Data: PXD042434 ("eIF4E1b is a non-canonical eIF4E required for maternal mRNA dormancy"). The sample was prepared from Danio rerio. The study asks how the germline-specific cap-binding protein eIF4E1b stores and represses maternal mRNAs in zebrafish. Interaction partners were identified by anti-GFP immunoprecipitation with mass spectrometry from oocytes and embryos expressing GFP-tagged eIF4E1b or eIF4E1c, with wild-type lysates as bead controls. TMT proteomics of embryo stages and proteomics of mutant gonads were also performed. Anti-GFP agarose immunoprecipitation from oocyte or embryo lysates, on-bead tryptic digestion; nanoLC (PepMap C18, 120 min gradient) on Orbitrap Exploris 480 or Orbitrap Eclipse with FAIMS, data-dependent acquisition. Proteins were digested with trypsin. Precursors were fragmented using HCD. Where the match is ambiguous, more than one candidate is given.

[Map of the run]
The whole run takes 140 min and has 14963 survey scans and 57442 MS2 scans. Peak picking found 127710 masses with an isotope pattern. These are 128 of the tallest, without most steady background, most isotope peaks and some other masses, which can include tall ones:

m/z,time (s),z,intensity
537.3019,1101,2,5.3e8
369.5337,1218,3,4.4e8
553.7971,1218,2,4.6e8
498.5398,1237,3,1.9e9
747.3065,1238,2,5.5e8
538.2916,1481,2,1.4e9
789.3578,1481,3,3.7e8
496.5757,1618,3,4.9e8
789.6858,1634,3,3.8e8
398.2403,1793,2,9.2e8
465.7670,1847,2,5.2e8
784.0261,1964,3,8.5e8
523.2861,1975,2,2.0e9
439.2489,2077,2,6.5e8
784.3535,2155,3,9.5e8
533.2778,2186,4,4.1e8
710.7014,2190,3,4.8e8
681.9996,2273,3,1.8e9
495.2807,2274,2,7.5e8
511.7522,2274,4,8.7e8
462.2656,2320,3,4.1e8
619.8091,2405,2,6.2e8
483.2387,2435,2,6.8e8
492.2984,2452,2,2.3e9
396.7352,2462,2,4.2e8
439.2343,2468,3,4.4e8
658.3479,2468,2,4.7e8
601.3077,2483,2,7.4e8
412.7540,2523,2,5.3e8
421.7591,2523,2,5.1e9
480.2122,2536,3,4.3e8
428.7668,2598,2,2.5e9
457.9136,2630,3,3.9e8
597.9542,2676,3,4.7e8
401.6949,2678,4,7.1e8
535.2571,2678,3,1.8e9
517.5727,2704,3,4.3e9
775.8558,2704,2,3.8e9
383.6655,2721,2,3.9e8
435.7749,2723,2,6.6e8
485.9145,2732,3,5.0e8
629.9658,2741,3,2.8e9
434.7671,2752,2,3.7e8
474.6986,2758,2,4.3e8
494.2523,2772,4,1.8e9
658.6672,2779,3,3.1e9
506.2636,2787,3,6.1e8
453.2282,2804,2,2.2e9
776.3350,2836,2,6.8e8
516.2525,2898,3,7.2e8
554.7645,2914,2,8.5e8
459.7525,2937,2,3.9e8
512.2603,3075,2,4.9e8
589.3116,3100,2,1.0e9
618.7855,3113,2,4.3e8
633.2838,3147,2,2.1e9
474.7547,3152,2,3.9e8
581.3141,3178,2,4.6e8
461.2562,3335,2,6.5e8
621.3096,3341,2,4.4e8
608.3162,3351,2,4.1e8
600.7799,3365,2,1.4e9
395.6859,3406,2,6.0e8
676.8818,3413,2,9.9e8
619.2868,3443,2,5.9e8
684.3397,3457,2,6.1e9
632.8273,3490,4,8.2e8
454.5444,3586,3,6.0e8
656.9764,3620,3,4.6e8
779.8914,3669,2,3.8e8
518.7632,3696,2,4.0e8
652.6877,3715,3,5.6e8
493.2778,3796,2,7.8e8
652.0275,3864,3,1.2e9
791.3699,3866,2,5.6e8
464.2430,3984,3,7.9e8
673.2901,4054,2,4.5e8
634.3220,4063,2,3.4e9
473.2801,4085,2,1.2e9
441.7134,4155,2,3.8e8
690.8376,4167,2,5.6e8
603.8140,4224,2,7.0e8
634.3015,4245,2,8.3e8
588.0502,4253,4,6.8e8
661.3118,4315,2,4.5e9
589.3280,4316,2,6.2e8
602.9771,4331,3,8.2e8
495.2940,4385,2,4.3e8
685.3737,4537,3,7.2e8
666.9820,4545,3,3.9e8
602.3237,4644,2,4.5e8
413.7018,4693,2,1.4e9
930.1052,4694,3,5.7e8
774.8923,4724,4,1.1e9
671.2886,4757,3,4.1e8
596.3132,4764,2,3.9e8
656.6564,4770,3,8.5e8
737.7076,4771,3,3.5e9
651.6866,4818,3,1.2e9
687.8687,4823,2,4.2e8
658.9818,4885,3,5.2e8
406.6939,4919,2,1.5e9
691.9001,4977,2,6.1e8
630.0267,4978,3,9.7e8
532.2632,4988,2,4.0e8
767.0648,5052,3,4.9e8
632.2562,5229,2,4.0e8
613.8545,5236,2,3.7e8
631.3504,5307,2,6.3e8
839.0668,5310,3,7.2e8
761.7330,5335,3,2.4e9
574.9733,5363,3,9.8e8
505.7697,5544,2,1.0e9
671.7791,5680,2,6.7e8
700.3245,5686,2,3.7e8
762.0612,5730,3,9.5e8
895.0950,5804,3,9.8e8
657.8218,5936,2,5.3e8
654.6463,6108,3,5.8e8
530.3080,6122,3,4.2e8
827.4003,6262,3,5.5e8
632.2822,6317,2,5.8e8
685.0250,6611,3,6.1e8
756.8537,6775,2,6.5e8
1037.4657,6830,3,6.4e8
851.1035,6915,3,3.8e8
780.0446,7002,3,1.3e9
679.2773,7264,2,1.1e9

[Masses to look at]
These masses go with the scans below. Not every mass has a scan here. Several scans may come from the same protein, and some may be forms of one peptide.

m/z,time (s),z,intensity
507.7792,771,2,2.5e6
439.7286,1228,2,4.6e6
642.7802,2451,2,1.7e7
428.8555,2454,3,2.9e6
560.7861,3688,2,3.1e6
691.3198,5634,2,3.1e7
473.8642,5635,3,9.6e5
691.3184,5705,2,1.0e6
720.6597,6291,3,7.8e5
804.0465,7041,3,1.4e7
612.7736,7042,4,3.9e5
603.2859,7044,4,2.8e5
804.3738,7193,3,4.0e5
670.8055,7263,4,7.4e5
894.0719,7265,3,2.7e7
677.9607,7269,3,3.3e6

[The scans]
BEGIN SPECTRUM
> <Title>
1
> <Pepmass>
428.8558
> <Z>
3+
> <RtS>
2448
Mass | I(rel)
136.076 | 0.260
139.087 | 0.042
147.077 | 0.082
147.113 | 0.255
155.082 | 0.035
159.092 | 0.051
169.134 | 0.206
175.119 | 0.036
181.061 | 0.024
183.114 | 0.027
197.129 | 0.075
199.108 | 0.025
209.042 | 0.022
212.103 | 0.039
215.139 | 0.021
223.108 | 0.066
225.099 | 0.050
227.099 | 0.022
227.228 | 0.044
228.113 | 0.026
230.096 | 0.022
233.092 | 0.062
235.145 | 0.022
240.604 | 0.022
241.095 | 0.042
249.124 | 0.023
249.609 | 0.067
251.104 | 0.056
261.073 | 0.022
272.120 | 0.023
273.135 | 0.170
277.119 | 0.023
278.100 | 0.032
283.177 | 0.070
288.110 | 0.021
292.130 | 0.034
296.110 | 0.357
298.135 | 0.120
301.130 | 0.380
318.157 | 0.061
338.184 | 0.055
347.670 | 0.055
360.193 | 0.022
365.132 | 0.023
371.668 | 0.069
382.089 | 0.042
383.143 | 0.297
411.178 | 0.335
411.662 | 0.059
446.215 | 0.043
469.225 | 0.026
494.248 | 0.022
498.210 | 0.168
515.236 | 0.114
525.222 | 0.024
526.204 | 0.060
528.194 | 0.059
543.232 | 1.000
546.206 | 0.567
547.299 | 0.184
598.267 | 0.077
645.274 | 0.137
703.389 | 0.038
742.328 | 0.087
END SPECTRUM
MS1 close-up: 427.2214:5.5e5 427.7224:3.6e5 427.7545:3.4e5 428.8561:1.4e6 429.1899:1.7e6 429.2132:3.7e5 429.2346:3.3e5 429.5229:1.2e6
Possible peptides:
1. HYQNPVYSC[+45.9877]K (confidence 0.90)
Identified fragments: y1 at 147.113, y2 at 296.110, y3 at 383.143, y4 at 546.206, y5 at 645.274, y6 at 742.328, y6++ at 371.668, b2 at 301.130, b4 at 543.232, b4++ at 272.120, y2-H2O at 278.100, y3-H2O at 365.132, y4-H2O at 528.194, b3-H2O at 411.178, b4-H2O at 525.222, b4-NH3 at 526.204, a2 at 273.135, a4 at 515.236, internal PV-CO at 169.134, internal PV at 197.129, internal NP at 212.103, internal YS-CO at 223.108, internal YS-H2O at 233.092, internal YS at 251.104, internal YQ at 292.130, internal PVY at 360.193, imm(Y) at 136.076

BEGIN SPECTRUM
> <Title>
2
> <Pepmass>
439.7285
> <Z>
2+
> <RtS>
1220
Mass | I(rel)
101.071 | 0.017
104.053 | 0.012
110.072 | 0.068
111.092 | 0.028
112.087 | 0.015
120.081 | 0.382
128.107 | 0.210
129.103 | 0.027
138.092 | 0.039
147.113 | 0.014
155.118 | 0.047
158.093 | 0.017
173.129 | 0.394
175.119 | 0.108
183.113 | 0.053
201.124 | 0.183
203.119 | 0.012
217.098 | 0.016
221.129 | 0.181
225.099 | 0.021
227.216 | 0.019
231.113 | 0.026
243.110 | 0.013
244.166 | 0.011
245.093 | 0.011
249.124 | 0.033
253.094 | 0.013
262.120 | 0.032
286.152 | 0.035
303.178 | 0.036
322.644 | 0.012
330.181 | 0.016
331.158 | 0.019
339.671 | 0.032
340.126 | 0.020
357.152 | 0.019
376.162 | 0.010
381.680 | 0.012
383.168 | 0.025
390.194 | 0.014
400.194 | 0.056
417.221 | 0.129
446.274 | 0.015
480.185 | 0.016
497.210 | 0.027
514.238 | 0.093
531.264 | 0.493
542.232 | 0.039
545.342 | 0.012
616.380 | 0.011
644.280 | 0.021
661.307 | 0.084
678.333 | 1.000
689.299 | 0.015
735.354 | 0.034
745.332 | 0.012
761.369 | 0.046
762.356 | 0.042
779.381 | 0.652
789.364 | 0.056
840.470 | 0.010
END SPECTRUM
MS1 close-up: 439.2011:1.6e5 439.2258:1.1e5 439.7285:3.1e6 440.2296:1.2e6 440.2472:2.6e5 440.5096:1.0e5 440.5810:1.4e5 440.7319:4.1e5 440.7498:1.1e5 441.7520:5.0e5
Possible peptides:
1. VTFNNQR (confidence 0.99)
Identified fragments: y1 at 175.119, y2 at 303.178, y3 at 417.221, y4 at 531.264, y5 at 678.333, y5++ at 339.671, y6 at 779.381, y6++ at 390.194, b2 at 201.124, y1-NH3 at 158.093, y2-NH3 at 286.152, y3-NH3 at 400.194, y4-NH3 at 514.238, y5-NH3 at 661.307, y5-NH3++ at 331.158, y6-H2O at 761.369, y6-NH3 at 762.356, y6-NH3++ at 381.680, b2-H2O at 183.113, b3-H2O at 330.181, a2 at 173.129, internal TF-CO at 221.129, internal TF-H2O at 231.113, internal NQ at 243.110, internal TF at 249.124, internal FN at 262.120, internal NNQ at 357.152, internal FNN at 376.162, imm(Q) at 101.071, imm(R-NH3) at 112.087, imm(F) at 120.081

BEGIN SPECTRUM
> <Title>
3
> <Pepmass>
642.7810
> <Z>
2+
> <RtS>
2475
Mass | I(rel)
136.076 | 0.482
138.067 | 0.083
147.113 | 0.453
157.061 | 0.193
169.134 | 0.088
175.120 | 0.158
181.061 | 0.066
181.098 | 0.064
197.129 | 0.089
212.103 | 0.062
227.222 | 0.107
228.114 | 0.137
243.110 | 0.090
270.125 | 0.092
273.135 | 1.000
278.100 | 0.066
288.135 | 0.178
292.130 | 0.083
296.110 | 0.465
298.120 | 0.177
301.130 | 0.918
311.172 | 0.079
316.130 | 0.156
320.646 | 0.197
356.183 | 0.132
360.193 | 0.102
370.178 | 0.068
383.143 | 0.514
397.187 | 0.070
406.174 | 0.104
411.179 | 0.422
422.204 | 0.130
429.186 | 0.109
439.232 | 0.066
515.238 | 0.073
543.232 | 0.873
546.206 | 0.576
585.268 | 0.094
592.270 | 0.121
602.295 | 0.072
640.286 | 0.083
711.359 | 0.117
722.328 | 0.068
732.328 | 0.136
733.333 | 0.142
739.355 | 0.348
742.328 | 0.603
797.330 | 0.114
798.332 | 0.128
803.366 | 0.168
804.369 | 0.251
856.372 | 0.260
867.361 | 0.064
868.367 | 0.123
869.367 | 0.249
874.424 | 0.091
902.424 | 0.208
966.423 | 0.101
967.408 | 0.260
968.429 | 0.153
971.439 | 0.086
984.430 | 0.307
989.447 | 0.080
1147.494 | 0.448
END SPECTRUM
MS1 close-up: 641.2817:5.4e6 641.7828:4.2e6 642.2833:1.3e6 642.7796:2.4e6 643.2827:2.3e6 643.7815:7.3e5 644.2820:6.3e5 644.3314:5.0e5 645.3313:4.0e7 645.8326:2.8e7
Same neutral mass as scan 1, at another charge and at about the same time. Shared peaks include scan 1's b2, b4, y1, y2, y3, y4 and y6.
Possible peptides:
1. HYQNPVYSC[+45.9877]K (confidence 0.90)
Identified fragments: y1 at 147.113, y2 at 296.110, y3 at 383.143, y4 at 546.206, y6 at 742.328, y7 at 856.372, y8 at 984.430, y9 at 1147.494, b2 at 301.130, b3 at 429.186, b4 at 543.232, b5 at 640.286, b5++ at 320.646, b6 at 739.355, b6++ at 370.178, b7 at 902.424, b8 at 989.447, y2-H2O at 278.100, y8-H2O at 966.423, y8-NH3 at 967.408, b3-H2O at 411.179, b6-NH3 at 722.328, b8-H2O at 971.439, a2 at 273.135, a4 at 515.238, a6 at 711.359, a7 at 874.424, internal PV-CO at 169.134, internal PV at 197.129, internal NP at 212.103, internal QN at 243.110, internal YQ at 292.130, internal NPV at 311.172, internal PVY at 360.193, internal YQN at 406.174, internal QNPV at 439.232, imm(Y) at 136.076

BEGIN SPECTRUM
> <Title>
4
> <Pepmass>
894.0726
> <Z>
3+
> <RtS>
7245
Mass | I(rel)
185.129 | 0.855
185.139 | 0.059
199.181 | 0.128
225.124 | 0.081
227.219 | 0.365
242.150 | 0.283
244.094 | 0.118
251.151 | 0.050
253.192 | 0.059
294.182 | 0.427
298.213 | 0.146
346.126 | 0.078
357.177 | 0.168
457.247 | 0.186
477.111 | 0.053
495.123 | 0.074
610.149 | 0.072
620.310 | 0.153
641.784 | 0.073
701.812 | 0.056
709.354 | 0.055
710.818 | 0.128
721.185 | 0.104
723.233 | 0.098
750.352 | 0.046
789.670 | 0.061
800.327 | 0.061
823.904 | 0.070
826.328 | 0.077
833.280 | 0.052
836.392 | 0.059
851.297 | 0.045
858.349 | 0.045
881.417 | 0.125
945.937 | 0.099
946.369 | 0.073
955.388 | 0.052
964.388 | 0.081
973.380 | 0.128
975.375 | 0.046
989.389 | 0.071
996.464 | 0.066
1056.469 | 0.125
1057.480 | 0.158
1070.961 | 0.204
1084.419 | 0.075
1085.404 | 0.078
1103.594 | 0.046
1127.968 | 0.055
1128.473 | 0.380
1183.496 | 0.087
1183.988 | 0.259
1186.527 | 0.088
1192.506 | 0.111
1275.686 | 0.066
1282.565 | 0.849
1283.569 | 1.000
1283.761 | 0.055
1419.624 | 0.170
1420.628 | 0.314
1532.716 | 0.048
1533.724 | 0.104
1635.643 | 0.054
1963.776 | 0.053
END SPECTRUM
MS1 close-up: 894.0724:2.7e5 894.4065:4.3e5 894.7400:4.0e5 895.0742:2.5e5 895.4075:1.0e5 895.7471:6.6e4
Possible peptides:
1. ALLQDC[+45.9877]TEDLLHPEGYSEYYFK (confidence 0.90)
Identified fragments: y2 at 294.182, y3 at 457.247, y4 at 620.310, y6 at 836.392, y8 at 1056.469, y10 at 1282.565, y10++ at 641.784, y11 at 1419.624, y12 at 1532.716, y18++ at 1127.968, b2 at 185.129, b3 at 298.213, y19-NH3++ at 1183.496, internal TED at 346.126, internal LQD at 357.177, internal DC[+45.9877]TE at 495.123, y8 M+1 at 1057.480, y10 M+1 at 1283.569

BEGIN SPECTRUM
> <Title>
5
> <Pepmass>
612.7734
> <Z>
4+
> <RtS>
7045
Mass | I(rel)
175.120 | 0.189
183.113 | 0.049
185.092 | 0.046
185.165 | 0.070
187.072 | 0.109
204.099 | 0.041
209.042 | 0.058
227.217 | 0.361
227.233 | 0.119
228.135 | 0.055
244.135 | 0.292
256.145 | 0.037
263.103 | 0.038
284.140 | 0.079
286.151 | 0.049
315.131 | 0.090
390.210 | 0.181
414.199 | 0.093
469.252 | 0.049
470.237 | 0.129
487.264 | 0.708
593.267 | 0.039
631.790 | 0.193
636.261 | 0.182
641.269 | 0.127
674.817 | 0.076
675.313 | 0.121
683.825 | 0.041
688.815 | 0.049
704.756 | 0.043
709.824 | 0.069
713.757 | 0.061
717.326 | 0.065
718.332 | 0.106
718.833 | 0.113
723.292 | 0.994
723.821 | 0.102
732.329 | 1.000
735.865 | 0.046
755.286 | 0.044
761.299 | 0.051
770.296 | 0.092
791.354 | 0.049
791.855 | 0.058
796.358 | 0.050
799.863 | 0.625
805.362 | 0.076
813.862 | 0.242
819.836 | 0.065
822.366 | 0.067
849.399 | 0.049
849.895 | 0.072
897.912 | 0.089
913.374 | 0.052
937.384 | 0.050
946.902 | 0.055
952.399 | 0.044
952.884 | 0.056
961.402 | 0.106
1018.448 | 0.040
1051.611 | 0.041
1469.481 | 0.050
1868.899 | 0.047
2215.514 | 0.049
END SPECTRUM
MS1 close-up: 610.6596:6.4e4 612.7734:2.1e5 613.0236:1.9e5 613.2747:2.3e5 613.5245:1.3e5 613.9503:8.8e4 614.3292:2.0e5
Possible peptides:
1. DAQVIPWVISDSNYVSC(mmts)PSQR and a calcium ion in place of two protons (+37.947 Da), position not fixed by the fragments (confidence 0.40)
2. something unlisted (confidence 0.60)
Identified fragments: y1 at 175.120, y3 at 390.210, y4 at 487.264, y4++ at 244.135, y5 at 636.261, y6 at 723.292, y7 at 822.366, y12++ at 713.757, y13++ at 770.296, y14++ at 819.836, y16++ at 961.402, b2 at 187.072, b3 at 315.131, b4 at 414.199, y2-NH3 at 286.151, y4-H2O at 469.252, y4-NH3 at 470.237, y12-H2O++ at 704.756, y13-H2O++ at 761.299, y16-H2O++ at 952.399, y16-NH3++ at 952.884, internal PS at 185.092, internal QV at 228.135, internal PW-CO at 256.145, internal PW at 284.140

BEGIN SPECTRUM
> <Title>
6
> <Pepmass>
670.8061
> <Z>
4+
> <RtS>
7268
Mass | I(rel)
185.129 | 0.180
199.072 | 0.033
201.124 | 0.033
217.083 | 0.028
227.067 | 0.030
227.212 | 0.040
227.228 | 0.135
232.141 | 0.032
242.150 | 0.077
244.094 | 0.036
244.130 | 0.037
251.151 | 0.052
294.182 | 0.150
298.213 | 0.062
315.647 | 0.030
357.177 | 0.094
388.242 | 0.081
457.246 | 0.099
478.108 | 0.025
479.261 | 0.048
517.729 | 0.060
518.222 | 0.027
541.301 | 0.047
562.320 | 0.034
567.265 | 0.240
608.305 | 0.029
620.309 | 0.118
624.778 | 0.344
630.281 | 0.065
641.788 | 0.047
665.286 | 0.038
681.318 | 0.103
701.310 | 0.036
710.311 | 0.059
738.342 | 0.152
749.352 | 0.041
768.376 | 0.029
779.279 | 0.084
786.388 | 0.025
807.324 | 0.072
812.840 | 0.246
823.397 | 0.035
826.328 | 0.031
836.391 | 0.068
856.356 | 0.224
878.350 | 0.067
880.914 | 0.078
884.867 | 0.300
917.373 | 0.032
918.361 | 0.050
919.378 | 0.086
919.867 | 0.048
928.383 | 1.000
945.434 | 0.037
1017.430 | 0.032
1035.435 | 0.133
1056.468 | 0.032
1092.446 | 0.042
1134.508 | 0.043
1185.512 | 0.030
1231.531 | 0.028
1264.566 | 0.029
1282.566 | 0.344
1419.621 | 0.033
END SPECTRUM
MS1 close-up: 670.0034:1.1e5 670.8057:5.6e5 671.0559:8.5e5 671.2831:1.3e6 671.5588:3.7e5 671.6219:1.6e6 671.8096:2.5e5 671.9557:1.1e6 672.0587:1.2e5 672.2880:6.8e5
Same neutral mass as scan 4, in a different charge state and at about the same time. The peaks in common include scan 4's y2, y3, y4, y6, y8, y10, y10++ and y11.
Possible peptides:
1. ALLQDC[+45.9877]TEDLLHPEGYSEYYFK (confidence 0.90)
Identified fragments: y2 at 294.182, y3 at 457.246, y4 at 620.309, y5 at 749.352, y6 at 836.391, y8 at 1056.468, y9 at 1185.512, y10 at 1282.566, y10++ at 641.788, y11 at 1419.621, y11++ at 710.311, y13++ at 823.397, y14++ at 880.914, y15++ at 945.434, y20++++ at 624.778, b2 at 185.129, b3 at 298.213, b5 at 541.301, y10-H2O at 1264.566, y11-H2O++ at 701.310, internal LQD at 357.177, internal DLLH at 479.261

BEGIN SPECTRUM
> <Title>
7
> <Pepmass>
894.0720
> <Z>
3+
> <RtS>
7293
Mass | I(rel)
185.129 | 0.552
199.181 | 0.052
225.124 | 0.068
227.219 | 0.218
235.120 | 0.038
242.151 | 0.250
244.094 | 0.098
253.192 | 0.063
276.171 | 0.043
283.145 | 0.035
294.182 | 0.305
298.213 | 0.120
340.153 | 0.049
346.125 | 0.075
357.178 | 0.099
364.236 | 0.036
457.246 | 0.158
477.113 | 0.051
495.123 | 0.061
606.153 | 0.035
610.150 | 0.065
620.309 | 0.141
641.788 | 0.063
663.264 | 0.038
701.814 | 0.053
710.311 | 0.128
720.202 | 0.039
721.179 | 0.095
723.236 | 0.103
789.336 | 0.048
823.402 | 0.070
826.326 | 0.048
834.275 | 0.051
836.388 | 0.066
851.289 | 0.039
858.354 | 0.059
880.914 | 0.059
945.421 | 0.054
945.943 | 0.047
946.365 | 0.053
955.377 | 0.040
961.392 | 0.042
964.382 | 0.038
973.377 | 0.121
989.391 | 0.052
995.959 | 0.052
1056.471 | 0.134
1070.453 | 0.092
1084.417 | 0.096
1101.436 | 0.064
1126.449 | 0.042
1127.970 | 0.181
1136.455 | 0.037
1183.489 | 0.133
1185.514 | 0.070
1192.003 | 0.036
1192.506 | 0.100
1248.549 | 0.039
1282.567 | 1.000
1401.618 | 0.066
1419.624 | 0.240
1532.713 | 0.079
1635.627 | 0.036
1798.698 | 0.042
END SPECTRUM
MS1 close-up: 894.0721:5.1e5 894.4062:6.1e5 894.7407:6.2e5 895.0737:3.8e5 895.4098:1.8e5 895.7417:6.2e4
The same neutral mass as scan 6, at another charge and at about the same time. Shared peaks include that scan's y8, y9, y10, y10++, y11, y11++, y13++ and y14++.
Possible peptides:
1. ALLQDC[+45.9877]TEDLLHPEGYSEYYFK (confidence 0.90)
Identified fragments: y2 at 294.182, y3 at 457.246, y4 at 620.309, y6 at 836.388, y8 at 1056.471, y9 at 1185.514, y10 at 1282.567, y10++ at 641.788, y11 at 1419.624, y11++ at 710.311, y12 at 1532.713, y13++ at 823.402, y14++ at 880.914, y16++ at 995.959, y17++ at 1070.453, y18++ at 1127.970, y19++ at 1192.003, y20++ at 1248.549, b2 at 185.129, b3 at 298.213, y2-H2O at 276.171, y11-H2O at 1401.618, y19-NH3++ at 1183.489, internal HP at 235.120, internal LQ at 242.151, internal QD at 244.094, internal TED at 346.125, internal LQD at 357.178, internal LLH at 364.236, internal DC[+45.9877]TE at 495.123, internal PEGYSE at 663.264, y19++ M+1 at 1192.506

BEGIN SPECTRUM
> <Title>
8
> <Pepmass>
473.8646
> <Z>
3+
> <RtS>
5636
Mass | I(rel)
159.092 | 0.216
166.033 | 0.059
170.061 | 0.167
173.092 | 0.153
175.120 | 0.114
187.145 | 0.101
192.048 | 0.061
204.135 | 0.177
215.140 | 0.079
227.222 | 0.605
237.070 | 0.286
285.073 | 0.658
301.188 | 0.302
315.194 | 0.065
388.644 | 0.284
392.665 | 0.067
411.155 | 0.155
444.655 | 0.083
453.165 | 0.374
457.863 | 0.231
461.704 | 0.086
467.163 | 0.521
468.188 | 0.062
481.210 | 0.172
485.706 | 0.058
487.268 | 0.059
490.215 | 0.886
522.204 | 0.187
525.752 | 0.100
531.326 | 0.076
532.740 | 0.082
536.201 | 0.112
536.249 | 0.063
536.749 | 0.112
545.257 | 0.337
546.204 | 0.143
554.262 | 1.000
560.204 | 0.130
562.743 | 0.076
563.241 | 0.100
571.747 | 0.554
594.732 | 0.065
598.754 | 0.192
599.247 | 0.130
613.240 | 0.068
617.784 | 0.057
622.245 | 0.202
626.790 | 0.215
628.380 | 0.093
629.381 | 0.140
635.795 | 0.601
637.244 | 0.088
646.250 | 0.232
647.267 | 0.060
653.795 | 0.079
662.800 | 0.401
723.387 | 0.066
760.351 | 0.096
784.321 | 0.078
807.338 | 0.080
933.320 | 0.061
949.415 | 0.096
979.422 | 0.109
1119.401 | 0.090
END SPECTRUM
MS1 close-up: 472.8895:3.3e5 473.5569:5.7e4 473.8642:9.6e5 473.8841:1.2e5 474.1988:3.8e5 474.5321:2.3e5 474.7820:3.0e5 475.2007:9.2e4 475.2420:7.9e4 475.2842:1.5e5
Possible peptides:
1. C(mmts)YGPLSVEWPGK with a calcium ion in place of two protons (+37.947 Da) (unlocalised) (confidence 0.35)
2. something unlisted (confidence 0.65)
Identified fragments: y2 at 204.135, y3 at 301.188, y4 at 487.268, y9++ at 525.752, y10++ at 554.262, y11++ at 635.795, b8 at 933.320, b9 at 1119.401, y10-H2O++ at 545.257, y11-H2O++ at 626.790, a2 at 285.073, precursor-NH3+++ at 468.188, imm(W) at 159.092

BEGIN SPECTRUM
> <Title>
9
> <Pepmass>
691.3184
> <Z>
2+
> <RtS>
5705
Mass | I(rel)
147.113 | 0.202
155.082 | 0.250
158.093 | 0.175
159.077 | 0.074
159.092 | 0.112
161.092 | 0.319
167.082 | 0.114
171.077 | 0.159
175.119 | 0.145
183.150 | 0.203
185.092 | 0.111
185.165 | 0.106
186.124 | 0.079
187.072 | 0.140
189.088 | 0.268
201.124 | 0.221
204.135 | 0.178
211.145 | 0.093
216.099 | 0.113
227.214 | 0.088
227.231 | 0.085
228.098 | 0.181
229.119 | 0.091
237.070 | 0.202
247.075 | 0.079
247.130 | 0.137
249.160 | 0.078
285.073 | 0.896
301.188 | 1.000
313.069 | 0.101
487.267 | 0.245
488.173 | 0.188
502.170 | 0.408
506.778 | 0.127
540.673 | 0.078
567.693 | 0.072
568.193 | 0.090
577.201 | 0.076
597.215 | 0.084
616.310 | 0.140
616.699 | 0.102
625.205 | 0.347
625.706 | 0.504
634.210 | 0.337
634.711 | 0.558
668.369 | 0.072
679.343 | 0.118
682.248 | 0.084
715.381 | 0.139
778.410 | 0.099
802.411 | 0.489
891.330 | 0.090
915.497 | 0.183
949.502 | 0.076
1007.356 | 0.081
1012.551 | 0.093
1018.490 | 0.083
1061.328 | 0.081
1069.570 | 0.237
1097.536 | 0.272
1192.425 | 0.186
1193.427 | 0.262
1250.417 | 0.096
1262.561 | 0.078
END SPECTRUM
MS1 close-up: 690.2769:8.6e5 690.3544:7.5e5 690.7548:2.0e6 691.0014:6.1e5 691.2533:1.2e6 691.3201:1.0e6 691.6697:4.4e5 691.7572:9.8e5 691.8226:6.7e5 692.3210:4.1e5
Possible peptides:
1. C[+45.9877]YGPLSVEWPGK (confidence 0.90)
Identified fragments: y1 at 147.113, y2 at 204.135, y3 at 301.188, y4 at 487.267, y5 at 616.310, y6 at 715.381, y7 at 802.411, y8 at 915.497, y9 at 1012.551, y9++ at 506.778, y10 at 1069.570, b2 at 313.069, y2-H2O at 186.124, a2 at 285.073, imm(W) at 159.092

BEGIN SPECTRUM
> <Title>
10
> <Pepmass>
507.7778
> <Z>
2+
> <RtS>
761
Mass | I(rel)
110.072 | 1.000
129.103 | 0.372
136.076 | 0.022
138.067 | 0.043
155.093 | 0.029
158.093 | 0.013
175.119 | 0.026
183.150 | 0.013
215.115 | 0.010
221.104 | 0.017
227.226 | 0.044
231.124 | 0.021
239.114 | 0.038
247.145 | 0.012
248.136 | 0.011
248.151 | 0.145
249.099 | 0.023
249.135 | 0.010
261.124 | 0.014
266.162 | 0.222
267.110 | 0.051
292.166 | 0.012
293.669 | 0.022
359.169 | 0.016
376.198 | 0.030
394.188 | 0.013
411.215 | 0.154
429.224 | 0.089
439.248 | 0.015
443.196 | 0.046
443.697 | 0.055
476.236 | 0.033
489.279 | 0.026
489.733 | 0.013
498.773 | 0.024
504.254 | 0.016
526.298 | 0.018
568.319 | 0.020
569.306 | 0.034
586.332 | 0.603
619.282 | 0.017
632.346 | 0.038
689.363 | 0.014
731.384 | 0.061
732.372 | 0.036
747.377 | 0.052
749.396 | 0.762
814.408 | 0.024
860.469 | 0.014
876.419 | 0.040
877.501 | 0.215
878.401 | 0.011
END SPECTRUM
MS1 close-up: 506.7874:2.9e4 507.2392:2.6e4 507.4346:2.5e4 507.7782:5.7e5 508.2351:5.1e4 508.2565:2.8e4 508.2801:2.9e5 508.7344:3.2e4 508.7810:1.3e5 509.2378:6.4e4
Possible peptides:
1. HKYPIGSGR (confidence 0.99)
Identified fragments: y1 at 175.119, y4 at 376.198, y5 at 489.279, y6 at 586.332, y6++ at 293.669, y7 at 749.396, y8++ at 439.248, b2 at 266.162, b3 at 429.224, y1-NH3 at 158.093, y2-NH3 at 215.115, y4-NH3 at 359.169, y6-H2O at 568.319, y6-NH3 at 569.306, y7-H2O at 731.384, y7-NH3 at 732.372, y8-NH3 at 860.469, b2-H2O at 248.151, b2-NH3 at 249.135, b3-H2O at 411.215, precursor-H2O++ at 498.773, internal YP at 261.124, internal KY at 292.166, imm(H) at 110.072, imm(Y) at 136.076

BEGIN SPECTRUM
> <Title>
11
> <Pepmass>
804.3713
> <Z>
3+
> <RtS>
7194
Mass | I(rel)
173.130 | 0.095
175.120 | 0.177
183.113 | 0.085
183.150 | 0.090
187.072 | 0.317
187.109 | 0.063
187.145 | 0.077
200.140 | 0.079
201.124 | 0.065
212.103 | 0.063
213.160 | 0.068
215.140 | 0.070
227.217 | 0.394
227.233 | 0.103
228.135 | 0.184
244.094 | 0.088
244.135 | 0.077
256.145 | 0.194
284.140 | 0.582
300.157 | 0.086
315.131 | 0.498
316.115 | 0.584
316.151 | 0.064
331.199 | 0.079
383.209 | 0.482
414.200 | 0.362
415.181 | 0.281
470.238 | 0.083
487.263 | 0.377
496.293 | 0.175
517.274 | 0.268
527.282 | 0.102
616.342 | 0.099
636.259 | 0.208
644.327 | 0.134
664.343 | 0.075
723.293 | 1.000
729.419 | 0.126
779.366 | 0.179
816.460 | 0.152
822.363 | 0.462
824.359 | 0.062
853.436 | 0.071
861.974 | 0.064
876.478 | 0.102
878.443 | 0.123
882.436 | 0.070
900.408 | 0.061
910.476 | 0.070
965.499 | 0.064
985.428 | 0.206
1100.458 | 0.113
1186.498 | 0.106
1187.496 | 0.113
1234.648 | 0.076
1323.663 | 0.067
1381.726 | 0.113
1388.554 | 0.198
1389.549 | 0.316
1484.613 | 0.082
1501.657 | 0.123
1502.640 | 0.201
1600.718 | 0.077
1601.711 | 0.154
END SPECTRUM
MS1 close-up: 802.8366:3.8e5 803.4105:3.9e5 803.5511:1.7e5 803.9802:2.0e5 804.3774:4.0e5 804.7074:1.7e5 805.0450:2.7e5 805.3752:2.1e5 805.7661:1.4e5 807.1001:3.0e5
Possible peptides:
1. DAQVIPWVISDSN[+0.9840]YVSC[+45.9877]PSQR (confidence 0.75)
2. something unlisted (confidence 0.25)
Identified fragments: y1 at 175.120, y4 at 487.263, y4++ at 244.135, y5 at 636.259, y6 at 723.293, y7 at 822.363, y8 at 985.428, y9 at 1100.458, y10 at 1187.496, y12 at 1389.549, y13 at 1502.640, y14 at 1601.711, b2 at 187.072, b3 at 315.131, b4 at 414.200, b5 at 527.282, y4-NH3 at 470.238, y13-H2O at 1484.613, internal IS-CO at 173.130, internal IS-H2O at 183.113, internal VS at 187.109, internal QV-CO at 200.140, internal IS at 201.124, internal VI at 213.160, internal QV at 228.135, internal PW-CO at 256.145, internal PW at 284.140, internal ISD at 316.151, internal PWV at 383.209, internal VIPW at 496.293

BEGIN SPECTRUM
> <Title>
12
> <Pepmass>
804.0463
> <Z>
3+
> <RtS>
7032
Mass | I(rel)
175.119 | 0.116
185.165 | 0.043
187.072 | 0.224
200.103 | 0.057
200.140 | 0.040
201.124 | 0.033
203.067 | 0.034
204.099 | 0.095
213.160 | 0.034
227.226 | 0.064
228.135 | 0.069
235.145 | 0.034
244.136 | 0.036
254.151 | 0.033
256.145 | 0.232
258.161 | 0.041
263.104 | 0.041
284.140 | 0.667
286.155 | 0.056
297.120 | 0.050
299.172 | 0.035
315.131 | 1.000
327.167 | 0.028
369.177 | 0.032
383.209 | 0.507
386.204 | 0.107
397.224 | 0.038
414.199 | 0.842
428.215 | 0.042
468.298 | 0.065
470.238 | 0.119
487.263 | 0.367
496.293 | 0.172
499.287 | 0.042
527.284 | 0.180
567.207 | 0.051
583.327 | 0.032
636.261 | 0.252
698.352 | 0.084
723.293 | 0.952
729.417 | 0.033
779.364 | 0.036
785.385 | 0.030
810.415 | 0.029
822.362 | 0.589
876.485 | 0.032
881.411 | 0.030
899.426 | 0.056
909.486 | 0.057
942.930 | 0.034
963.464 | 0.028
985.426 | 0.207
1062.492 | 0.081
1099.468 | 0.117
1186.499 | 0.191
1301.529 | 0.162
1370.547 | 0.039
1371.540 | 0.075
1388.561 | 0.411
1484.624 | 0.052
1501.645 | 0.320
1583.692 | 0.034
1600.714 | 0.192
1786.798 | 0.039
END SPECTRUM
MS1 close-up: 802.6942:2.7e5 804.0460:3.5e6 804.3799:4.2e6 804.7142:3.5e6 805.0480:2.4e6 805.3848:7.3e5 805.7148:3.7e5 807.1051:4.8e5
Possible peptides:
1. DAQVIPWVISDSNYVSC[+45.9877]PSQR (confidence 0.90)
Identified fragments: y1 at 175.119, y4 at 487.263, y4++ at 244.136, y5 at 636.261, y6 at 723.293, y7 at 822.362, y8 at 985.426, y9 at 1099.468, y10 at 1186.499, y11 at 1301.529, y12 at 1388.561, y13 at 1501.645, y14 at 1600.714, y15 at 1786.798, b2 at 187.072, b3 at 315.131, b4 at 414.199, b5 at 527.284, b7 at 810.415, b8 at 909.486, y2-NH3 at 286.155, y4-NH3 at 470.238, y12-H2O at 1370.547, y12-NH3 at 1371.540, y13-NH3 at 1484.624, y14-NH3 at 1583.692, b3-H2O at 297.120, a4 at 386.204, a5 at 499.287, internal VI-CO at 185.165, internal AQ at 200.103, internal QV-CO at 200.140, internal IS at 201.124, internal SD at 203.067, internal VI at 213.160, internal QV at 228.135, internal PW-CO at 256.145, internal PW at 284.140, internal AQV at 299.172, internal PWV at 383.209, internal IPW at 397.224, internal VIPW at 496.293, internal PWVIS at 583.327, internal PWVISD at 698.352

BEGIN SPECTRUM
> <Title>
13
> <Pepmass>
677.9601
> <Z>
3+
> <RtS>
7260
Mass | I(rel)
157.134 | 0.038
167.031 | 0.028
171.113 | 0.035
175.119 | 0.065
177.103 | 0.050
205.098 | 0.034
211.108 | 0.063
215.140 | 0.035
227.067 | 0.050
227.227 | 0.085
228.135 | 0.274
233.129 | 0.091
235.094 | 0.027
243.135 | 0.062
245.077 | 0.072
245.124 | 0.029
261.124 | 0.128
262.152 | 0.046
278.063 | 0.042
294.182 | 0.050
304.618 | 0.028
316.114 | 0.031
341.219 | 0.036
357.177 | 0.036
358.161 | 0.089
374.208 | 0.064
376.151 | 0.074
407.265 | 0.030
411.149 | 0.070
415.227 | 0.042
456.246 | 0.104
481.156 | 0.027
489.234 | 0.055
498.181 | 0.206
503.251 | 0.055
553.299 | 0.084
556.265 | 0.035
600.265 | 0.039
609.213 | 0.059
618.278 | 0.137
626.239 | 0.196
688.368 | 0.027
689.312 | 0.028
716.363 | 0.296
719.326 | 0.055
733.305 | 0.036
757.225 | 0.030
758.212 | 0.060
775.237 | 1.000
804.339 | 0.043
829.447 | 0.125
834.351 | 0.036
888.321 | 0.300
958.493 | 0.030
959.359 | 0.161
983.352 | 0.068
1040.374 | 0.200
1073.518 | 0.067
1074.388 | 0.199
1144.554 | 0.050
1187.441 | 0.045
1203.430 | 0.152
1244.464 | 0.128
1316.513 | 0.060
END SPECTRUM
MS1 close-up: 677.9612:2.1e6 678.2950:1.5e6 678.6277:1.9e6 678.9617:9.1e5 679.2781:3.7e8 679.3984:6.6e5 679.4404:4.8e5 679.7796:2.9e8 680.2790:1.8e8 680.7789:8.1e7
Possible peptides:
1. VQIDPYLEDAIC[+45.9877]QSC[+45.9877]SR (confidence 0.90)
Identified fragments: y1 at 175.119, y2 at 262.152, y3 at 411.149, y4 at 498.181, y5 at 626.239, y6 at 775.237, y7 at 888.321, y8 at 959.359, y9 at 1074.388, y10 at 1203.430, y11 at 1316.513, b2 at 228.135, b3 at 341.219, b4 at 456.246, b5 at 553.299, b6 at 716.363, b7 at 829.447, b8 at 958.493, b9 at 1073.518, b10 at 1144.554, y2-NH3 at 245.124, y4-NH3 at 481.156, y5-NH3 at 609.213, y5-H2O++ at 304.618, y6-H2O at 757.225, y6-NH3 at 758.212, b2-NH3 at 211.108, a6 at 688.368, internal LE-CO at 215.140, internal ED-H2O at 227.067, internal PY-CO at 233.129, internal LE at 243.135, internal ED at 245.077, internal PY at 261.124, internal C[+45.9877]Q at 278.063, internal EDA at 316.114, internal QID at 357.177, internal LED at 358.161, internal PYL at 374.208, internal DPY at 376.151, internal IDPY at 489.234, internal PYLE at 503.251, internal PYLED at 618.278, internal PYLEDA at 689.312

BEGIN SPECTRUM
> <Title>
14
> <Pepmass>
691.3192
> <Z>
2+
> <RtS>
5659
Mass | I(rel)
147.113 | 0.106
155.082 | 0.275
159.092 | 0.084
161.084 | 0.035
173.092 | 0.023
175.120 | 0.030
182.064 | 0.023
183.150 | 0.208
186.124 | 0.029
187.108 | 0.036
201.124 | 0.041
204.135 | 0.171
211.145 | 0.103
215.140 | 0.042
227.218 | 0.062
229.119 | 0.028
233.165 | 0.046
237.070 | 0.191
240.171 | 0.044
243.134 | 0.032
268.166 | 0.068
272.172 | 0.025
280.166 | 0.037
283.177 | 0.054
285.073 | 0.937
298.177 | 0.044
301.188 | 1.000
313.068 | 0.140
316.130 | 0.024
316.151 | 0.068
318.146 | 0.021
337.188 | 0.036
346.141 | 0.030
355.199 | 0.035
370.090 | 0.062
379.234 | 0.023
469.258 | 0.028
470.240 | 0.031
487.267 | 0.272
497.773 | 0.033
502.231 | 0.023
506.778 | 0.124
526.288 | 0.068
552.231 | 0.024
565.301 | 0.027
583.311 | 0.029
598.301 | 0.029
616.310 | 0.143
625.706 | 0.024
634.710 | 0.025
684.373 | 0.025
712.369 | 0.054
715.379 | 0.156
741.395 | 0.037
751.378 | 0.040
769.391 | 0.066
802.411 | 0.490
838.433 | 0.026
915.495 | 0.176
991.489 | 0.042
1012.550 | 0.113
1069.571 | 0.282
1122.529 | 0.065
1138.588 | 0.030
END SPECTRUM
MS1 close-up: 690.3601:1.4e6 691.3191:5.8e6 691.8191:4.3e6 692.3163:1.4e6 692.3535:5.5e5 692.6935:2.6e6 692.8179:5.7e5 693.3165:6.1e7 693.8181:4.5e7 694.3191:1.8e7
The same precursor as scan 9. Recurring here: that scan's y4, y5, y6, y7, y8, y9, y9++ and y10.
Possible peptides:
1. C[+45.9877]YGPLSVEWPGK (confidence 0.90)
Identified fragments: y1 at 147.113, y2 at 204.135, y3 at 301.188, y4 at 487.267, y5 at 616.310, y6 at 715.379, y7 at 802.411, y8 at 915.495, y9 at 1012.550, y9++ at 506.778, y10 at 1069.571, b2 at 313.068, b3 at 370.090, y2-H2O at 186.124, y2-NH3 at 187.108, y3-H2O at 283.177, y4-H2O at 469.258, y4-NH3 at 470.240, y5-H2O at 598.301, y9-H2O++ at 497.773, y10-H2O++ at 526.288, a2 at 285.073, internal GP at 155.082, internal PL-CO at 183.150, internal LS at 201.124, internal PL at 211.145, internal VE at 229.119, internal GPL at 268.166, internal PLS-H2O at 280.166, internal PLS at 298.177, internal EW at 316.130, internal SVE at 316.151, internal YGP at 318.146, internal GPLS at 355.199, internal SVEW at 502.231, internal PLSVEW at 712.369, imm(W) at 159.092

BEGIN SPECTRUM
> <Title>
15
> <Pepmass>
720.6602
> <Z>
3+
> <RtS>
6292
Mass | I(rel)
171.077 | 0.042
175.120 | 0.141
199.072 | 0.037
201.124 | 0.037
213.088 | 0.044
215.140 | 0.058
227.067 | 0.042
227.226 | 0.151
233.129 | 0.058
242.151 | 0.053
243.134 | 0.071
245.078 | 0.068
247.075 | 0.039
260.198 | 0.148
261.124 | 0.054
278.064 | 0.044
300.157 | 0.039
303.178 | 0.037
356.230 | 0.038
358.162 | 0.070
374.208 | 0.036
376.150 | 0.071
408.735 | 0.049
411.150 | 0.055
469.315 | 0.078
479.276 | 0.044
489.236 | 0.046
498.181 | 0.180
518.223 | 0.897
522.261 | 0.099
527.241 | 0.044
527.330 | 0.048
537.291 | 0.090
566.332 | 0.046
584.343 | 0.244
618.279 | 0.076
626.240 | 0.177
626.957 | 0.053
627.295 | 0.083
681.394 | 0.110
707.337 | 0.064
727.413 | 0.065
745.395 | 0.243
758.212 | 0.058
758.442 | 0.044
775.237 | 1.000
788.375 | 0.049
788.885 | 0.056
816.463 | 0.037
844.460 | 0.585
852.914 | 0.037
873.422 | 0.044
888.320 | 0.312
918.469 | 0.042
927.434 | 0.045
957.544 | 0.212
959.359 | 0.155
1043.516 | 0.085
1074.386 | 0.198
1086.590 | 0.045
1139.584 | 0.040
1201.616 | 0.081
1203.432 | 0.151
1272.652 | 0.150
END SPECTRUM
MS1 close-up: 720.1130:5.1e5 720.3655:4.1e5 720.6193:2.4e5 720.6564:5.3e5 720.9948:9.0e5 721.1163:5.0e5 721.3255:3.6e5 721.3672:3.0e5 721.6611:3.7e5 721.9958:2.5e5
Compared with scan 13, the neutral mass is about 128.10 Da heavier. Shared peaks include that scan's y3, y4, y5, y6, y7, y8, y9 and y10. Moved by the same mass: scan 13's b2 to 356.230 (b3 here), b3 to 469.315 (b4 here), b4 to 584.343 (b5 here), b5 to 681.394 (b6 here), b6 to 844.460 (b7 here).
Possible peptides:
1. KVQIDPYLEDAIC[+45.9877]QSC[+45.9877]SR (confidence 0.90)
Identified fragments: y1 at 175.120, y3 at 411.150, y4 at 498.181, y5 at 626.240, y6 at 775.237, y7 at 888.320, y8 at 959.359, y9 at 1074.386, y10 at 1203.432, b3 at 356.230, b4 at 469.315, b5 at 584.343, b6 at 681.394, b7 at 844.460, b8 at 957.544, b8++ at 479.276, b9 at 1086.590, b10 at 1201.616, b11 at 1272.652, y6-NH3 at 758.212, b5-H2O at 566.332, a7 at 816.463, internal DP at 213.088, internal LE-CO at 215.140, internal ED-H2O at 227.067, internal PY-CO at 233.129, internal QI at 242.151, internal LE at 243.134, internal ED at 245.078, internal PY at 261.124, internal C[+45.9877]Q at 278.064, internal DAI at 300.157, internal LED at 358.162, internal PYL at 374.208, internal DPY at 376.150, internal IDPY at 489.236, internal PYLED at 618.279

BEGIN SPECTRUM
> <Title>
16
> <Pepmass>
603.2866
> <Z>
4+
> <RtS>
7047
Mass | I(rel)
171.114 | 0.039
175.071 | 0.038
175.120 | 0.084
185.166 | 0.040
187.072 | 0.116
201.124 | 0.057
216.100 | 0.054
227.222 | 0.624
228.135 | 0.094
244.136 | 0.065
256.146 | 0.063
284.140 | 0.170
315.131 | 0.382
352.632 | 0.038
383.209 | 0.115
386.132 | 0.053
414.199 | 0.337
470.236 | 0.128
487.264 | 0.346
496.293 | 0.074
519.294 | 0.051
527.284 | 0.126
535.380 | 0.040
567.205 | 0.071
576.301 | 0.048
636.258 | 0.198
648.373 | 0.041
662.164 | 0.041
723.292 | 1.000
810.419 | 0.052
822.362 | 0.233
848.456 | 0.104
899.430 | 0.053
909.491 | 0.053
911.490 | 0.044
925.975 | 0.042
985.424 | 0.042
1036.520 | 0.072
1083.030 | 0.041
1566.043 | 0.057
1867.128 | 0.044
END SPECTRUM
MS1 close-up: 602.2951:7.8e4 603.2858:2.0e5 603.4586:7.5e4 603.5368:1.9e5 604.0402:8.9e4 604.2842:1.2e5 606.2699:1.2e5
The same neutral mass as scan 12, in a different charge state and at about the same time. Recurring here: that scan's b8, y1, y4, y4++, y5, y6, y7 and y8.
Possible peptides:
1. DAQVIPWVISDSNYVSC[+45.9877]PSQR (confidence 0.90)
Identified fragments: y1 at 175.120, y4 at 487.264, y4++ at 244.136, y5 at 636.258, y6 at 723.292, y7 at 822.362, y8 at 985.424, b2 at 187.072, b3 at 315.131, b4 at 414.199, b5 at 527.284, b7 at 810.419, b8 at 909.491, y4-NH3 at 470.236, internal IS at 201.124, internal SQ at 216.100, internal QV at 228.135, internal PW-CO at 256.146, internal PW at 284.140, internal PWV at 383.209, internal VIPW at 496.293

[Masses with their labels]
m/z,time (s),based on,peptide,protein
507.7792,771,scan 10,HKYPIGSGR,cpeb1
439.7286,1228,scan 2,VTFNNQR,cpeb1
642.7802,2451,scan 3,HYQNPVYSC[+45.9877]K,cpeb1
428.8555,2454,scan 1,HYQNPVYSC[+45.9877]K,cpeb1
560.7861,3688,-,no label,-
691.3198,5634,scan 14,C[+45.9877]YGPLSVEWPGK,cpeb1
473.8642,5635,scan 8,"C(mmts)YGPLSVEWPGK, carrying a calcium ion in place of two protons (+37.947 Da) at an undetermined site (only a guess)","cpeb1, if the peptide is right"
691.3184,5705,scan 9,C[+45.9877]YGPLSVEWPGK,cpeb1
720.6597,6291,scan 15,KVQIDPYLEDAIC[+45.9877]QSC[+45.9877]SR,cpeb1
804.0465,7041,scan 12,DAQVIPWVISDSNYVSC[+45.9877]PSQR,cpeb1
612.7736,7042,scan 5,"DAQVIPWVISDSNYVSC(mmts)PSQR, carrying a calcium ion in place of two protons (+37.947 Da) at an undetermined site (only a guess)","cpeb1, if the peptide is right"
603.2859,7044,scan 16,DAQVIPWVISDSNYVSC[+45.9877]PSQR,cpeb1
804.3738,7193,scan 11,DAQVIPWVISDSN[+0.9840]YVSC[+45.9877]PSQR (uncertain),"cpeb1, if the peptide is right"
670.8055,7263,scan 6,ALLQDC[+45.9877]TEDLLHPEGYSEYYFK,cpeb1
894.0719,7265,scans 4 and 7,ALLQDC[+45.9877]TEDLLHPEGYSEYYFK,cpeb1
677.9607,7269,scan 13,VQIDPYLEDAIC[+45.9877]QSC[+45.9877]SR,cpeb1

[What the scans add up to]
- Scans 1, 2, 3, 4, 6, 7, 9, 10, 12, 13, 14, 15 and 16: 8 peptides of Cytoplasmic polyadenylation element-binding protein 1 (cpeb1, Q9YGX5). These scans cover residues 296-305, 326-337, 367-388, 398-418, 460-475 and 496-513 of its 559 residues. Scans 5, 8 and 11 may belong here too.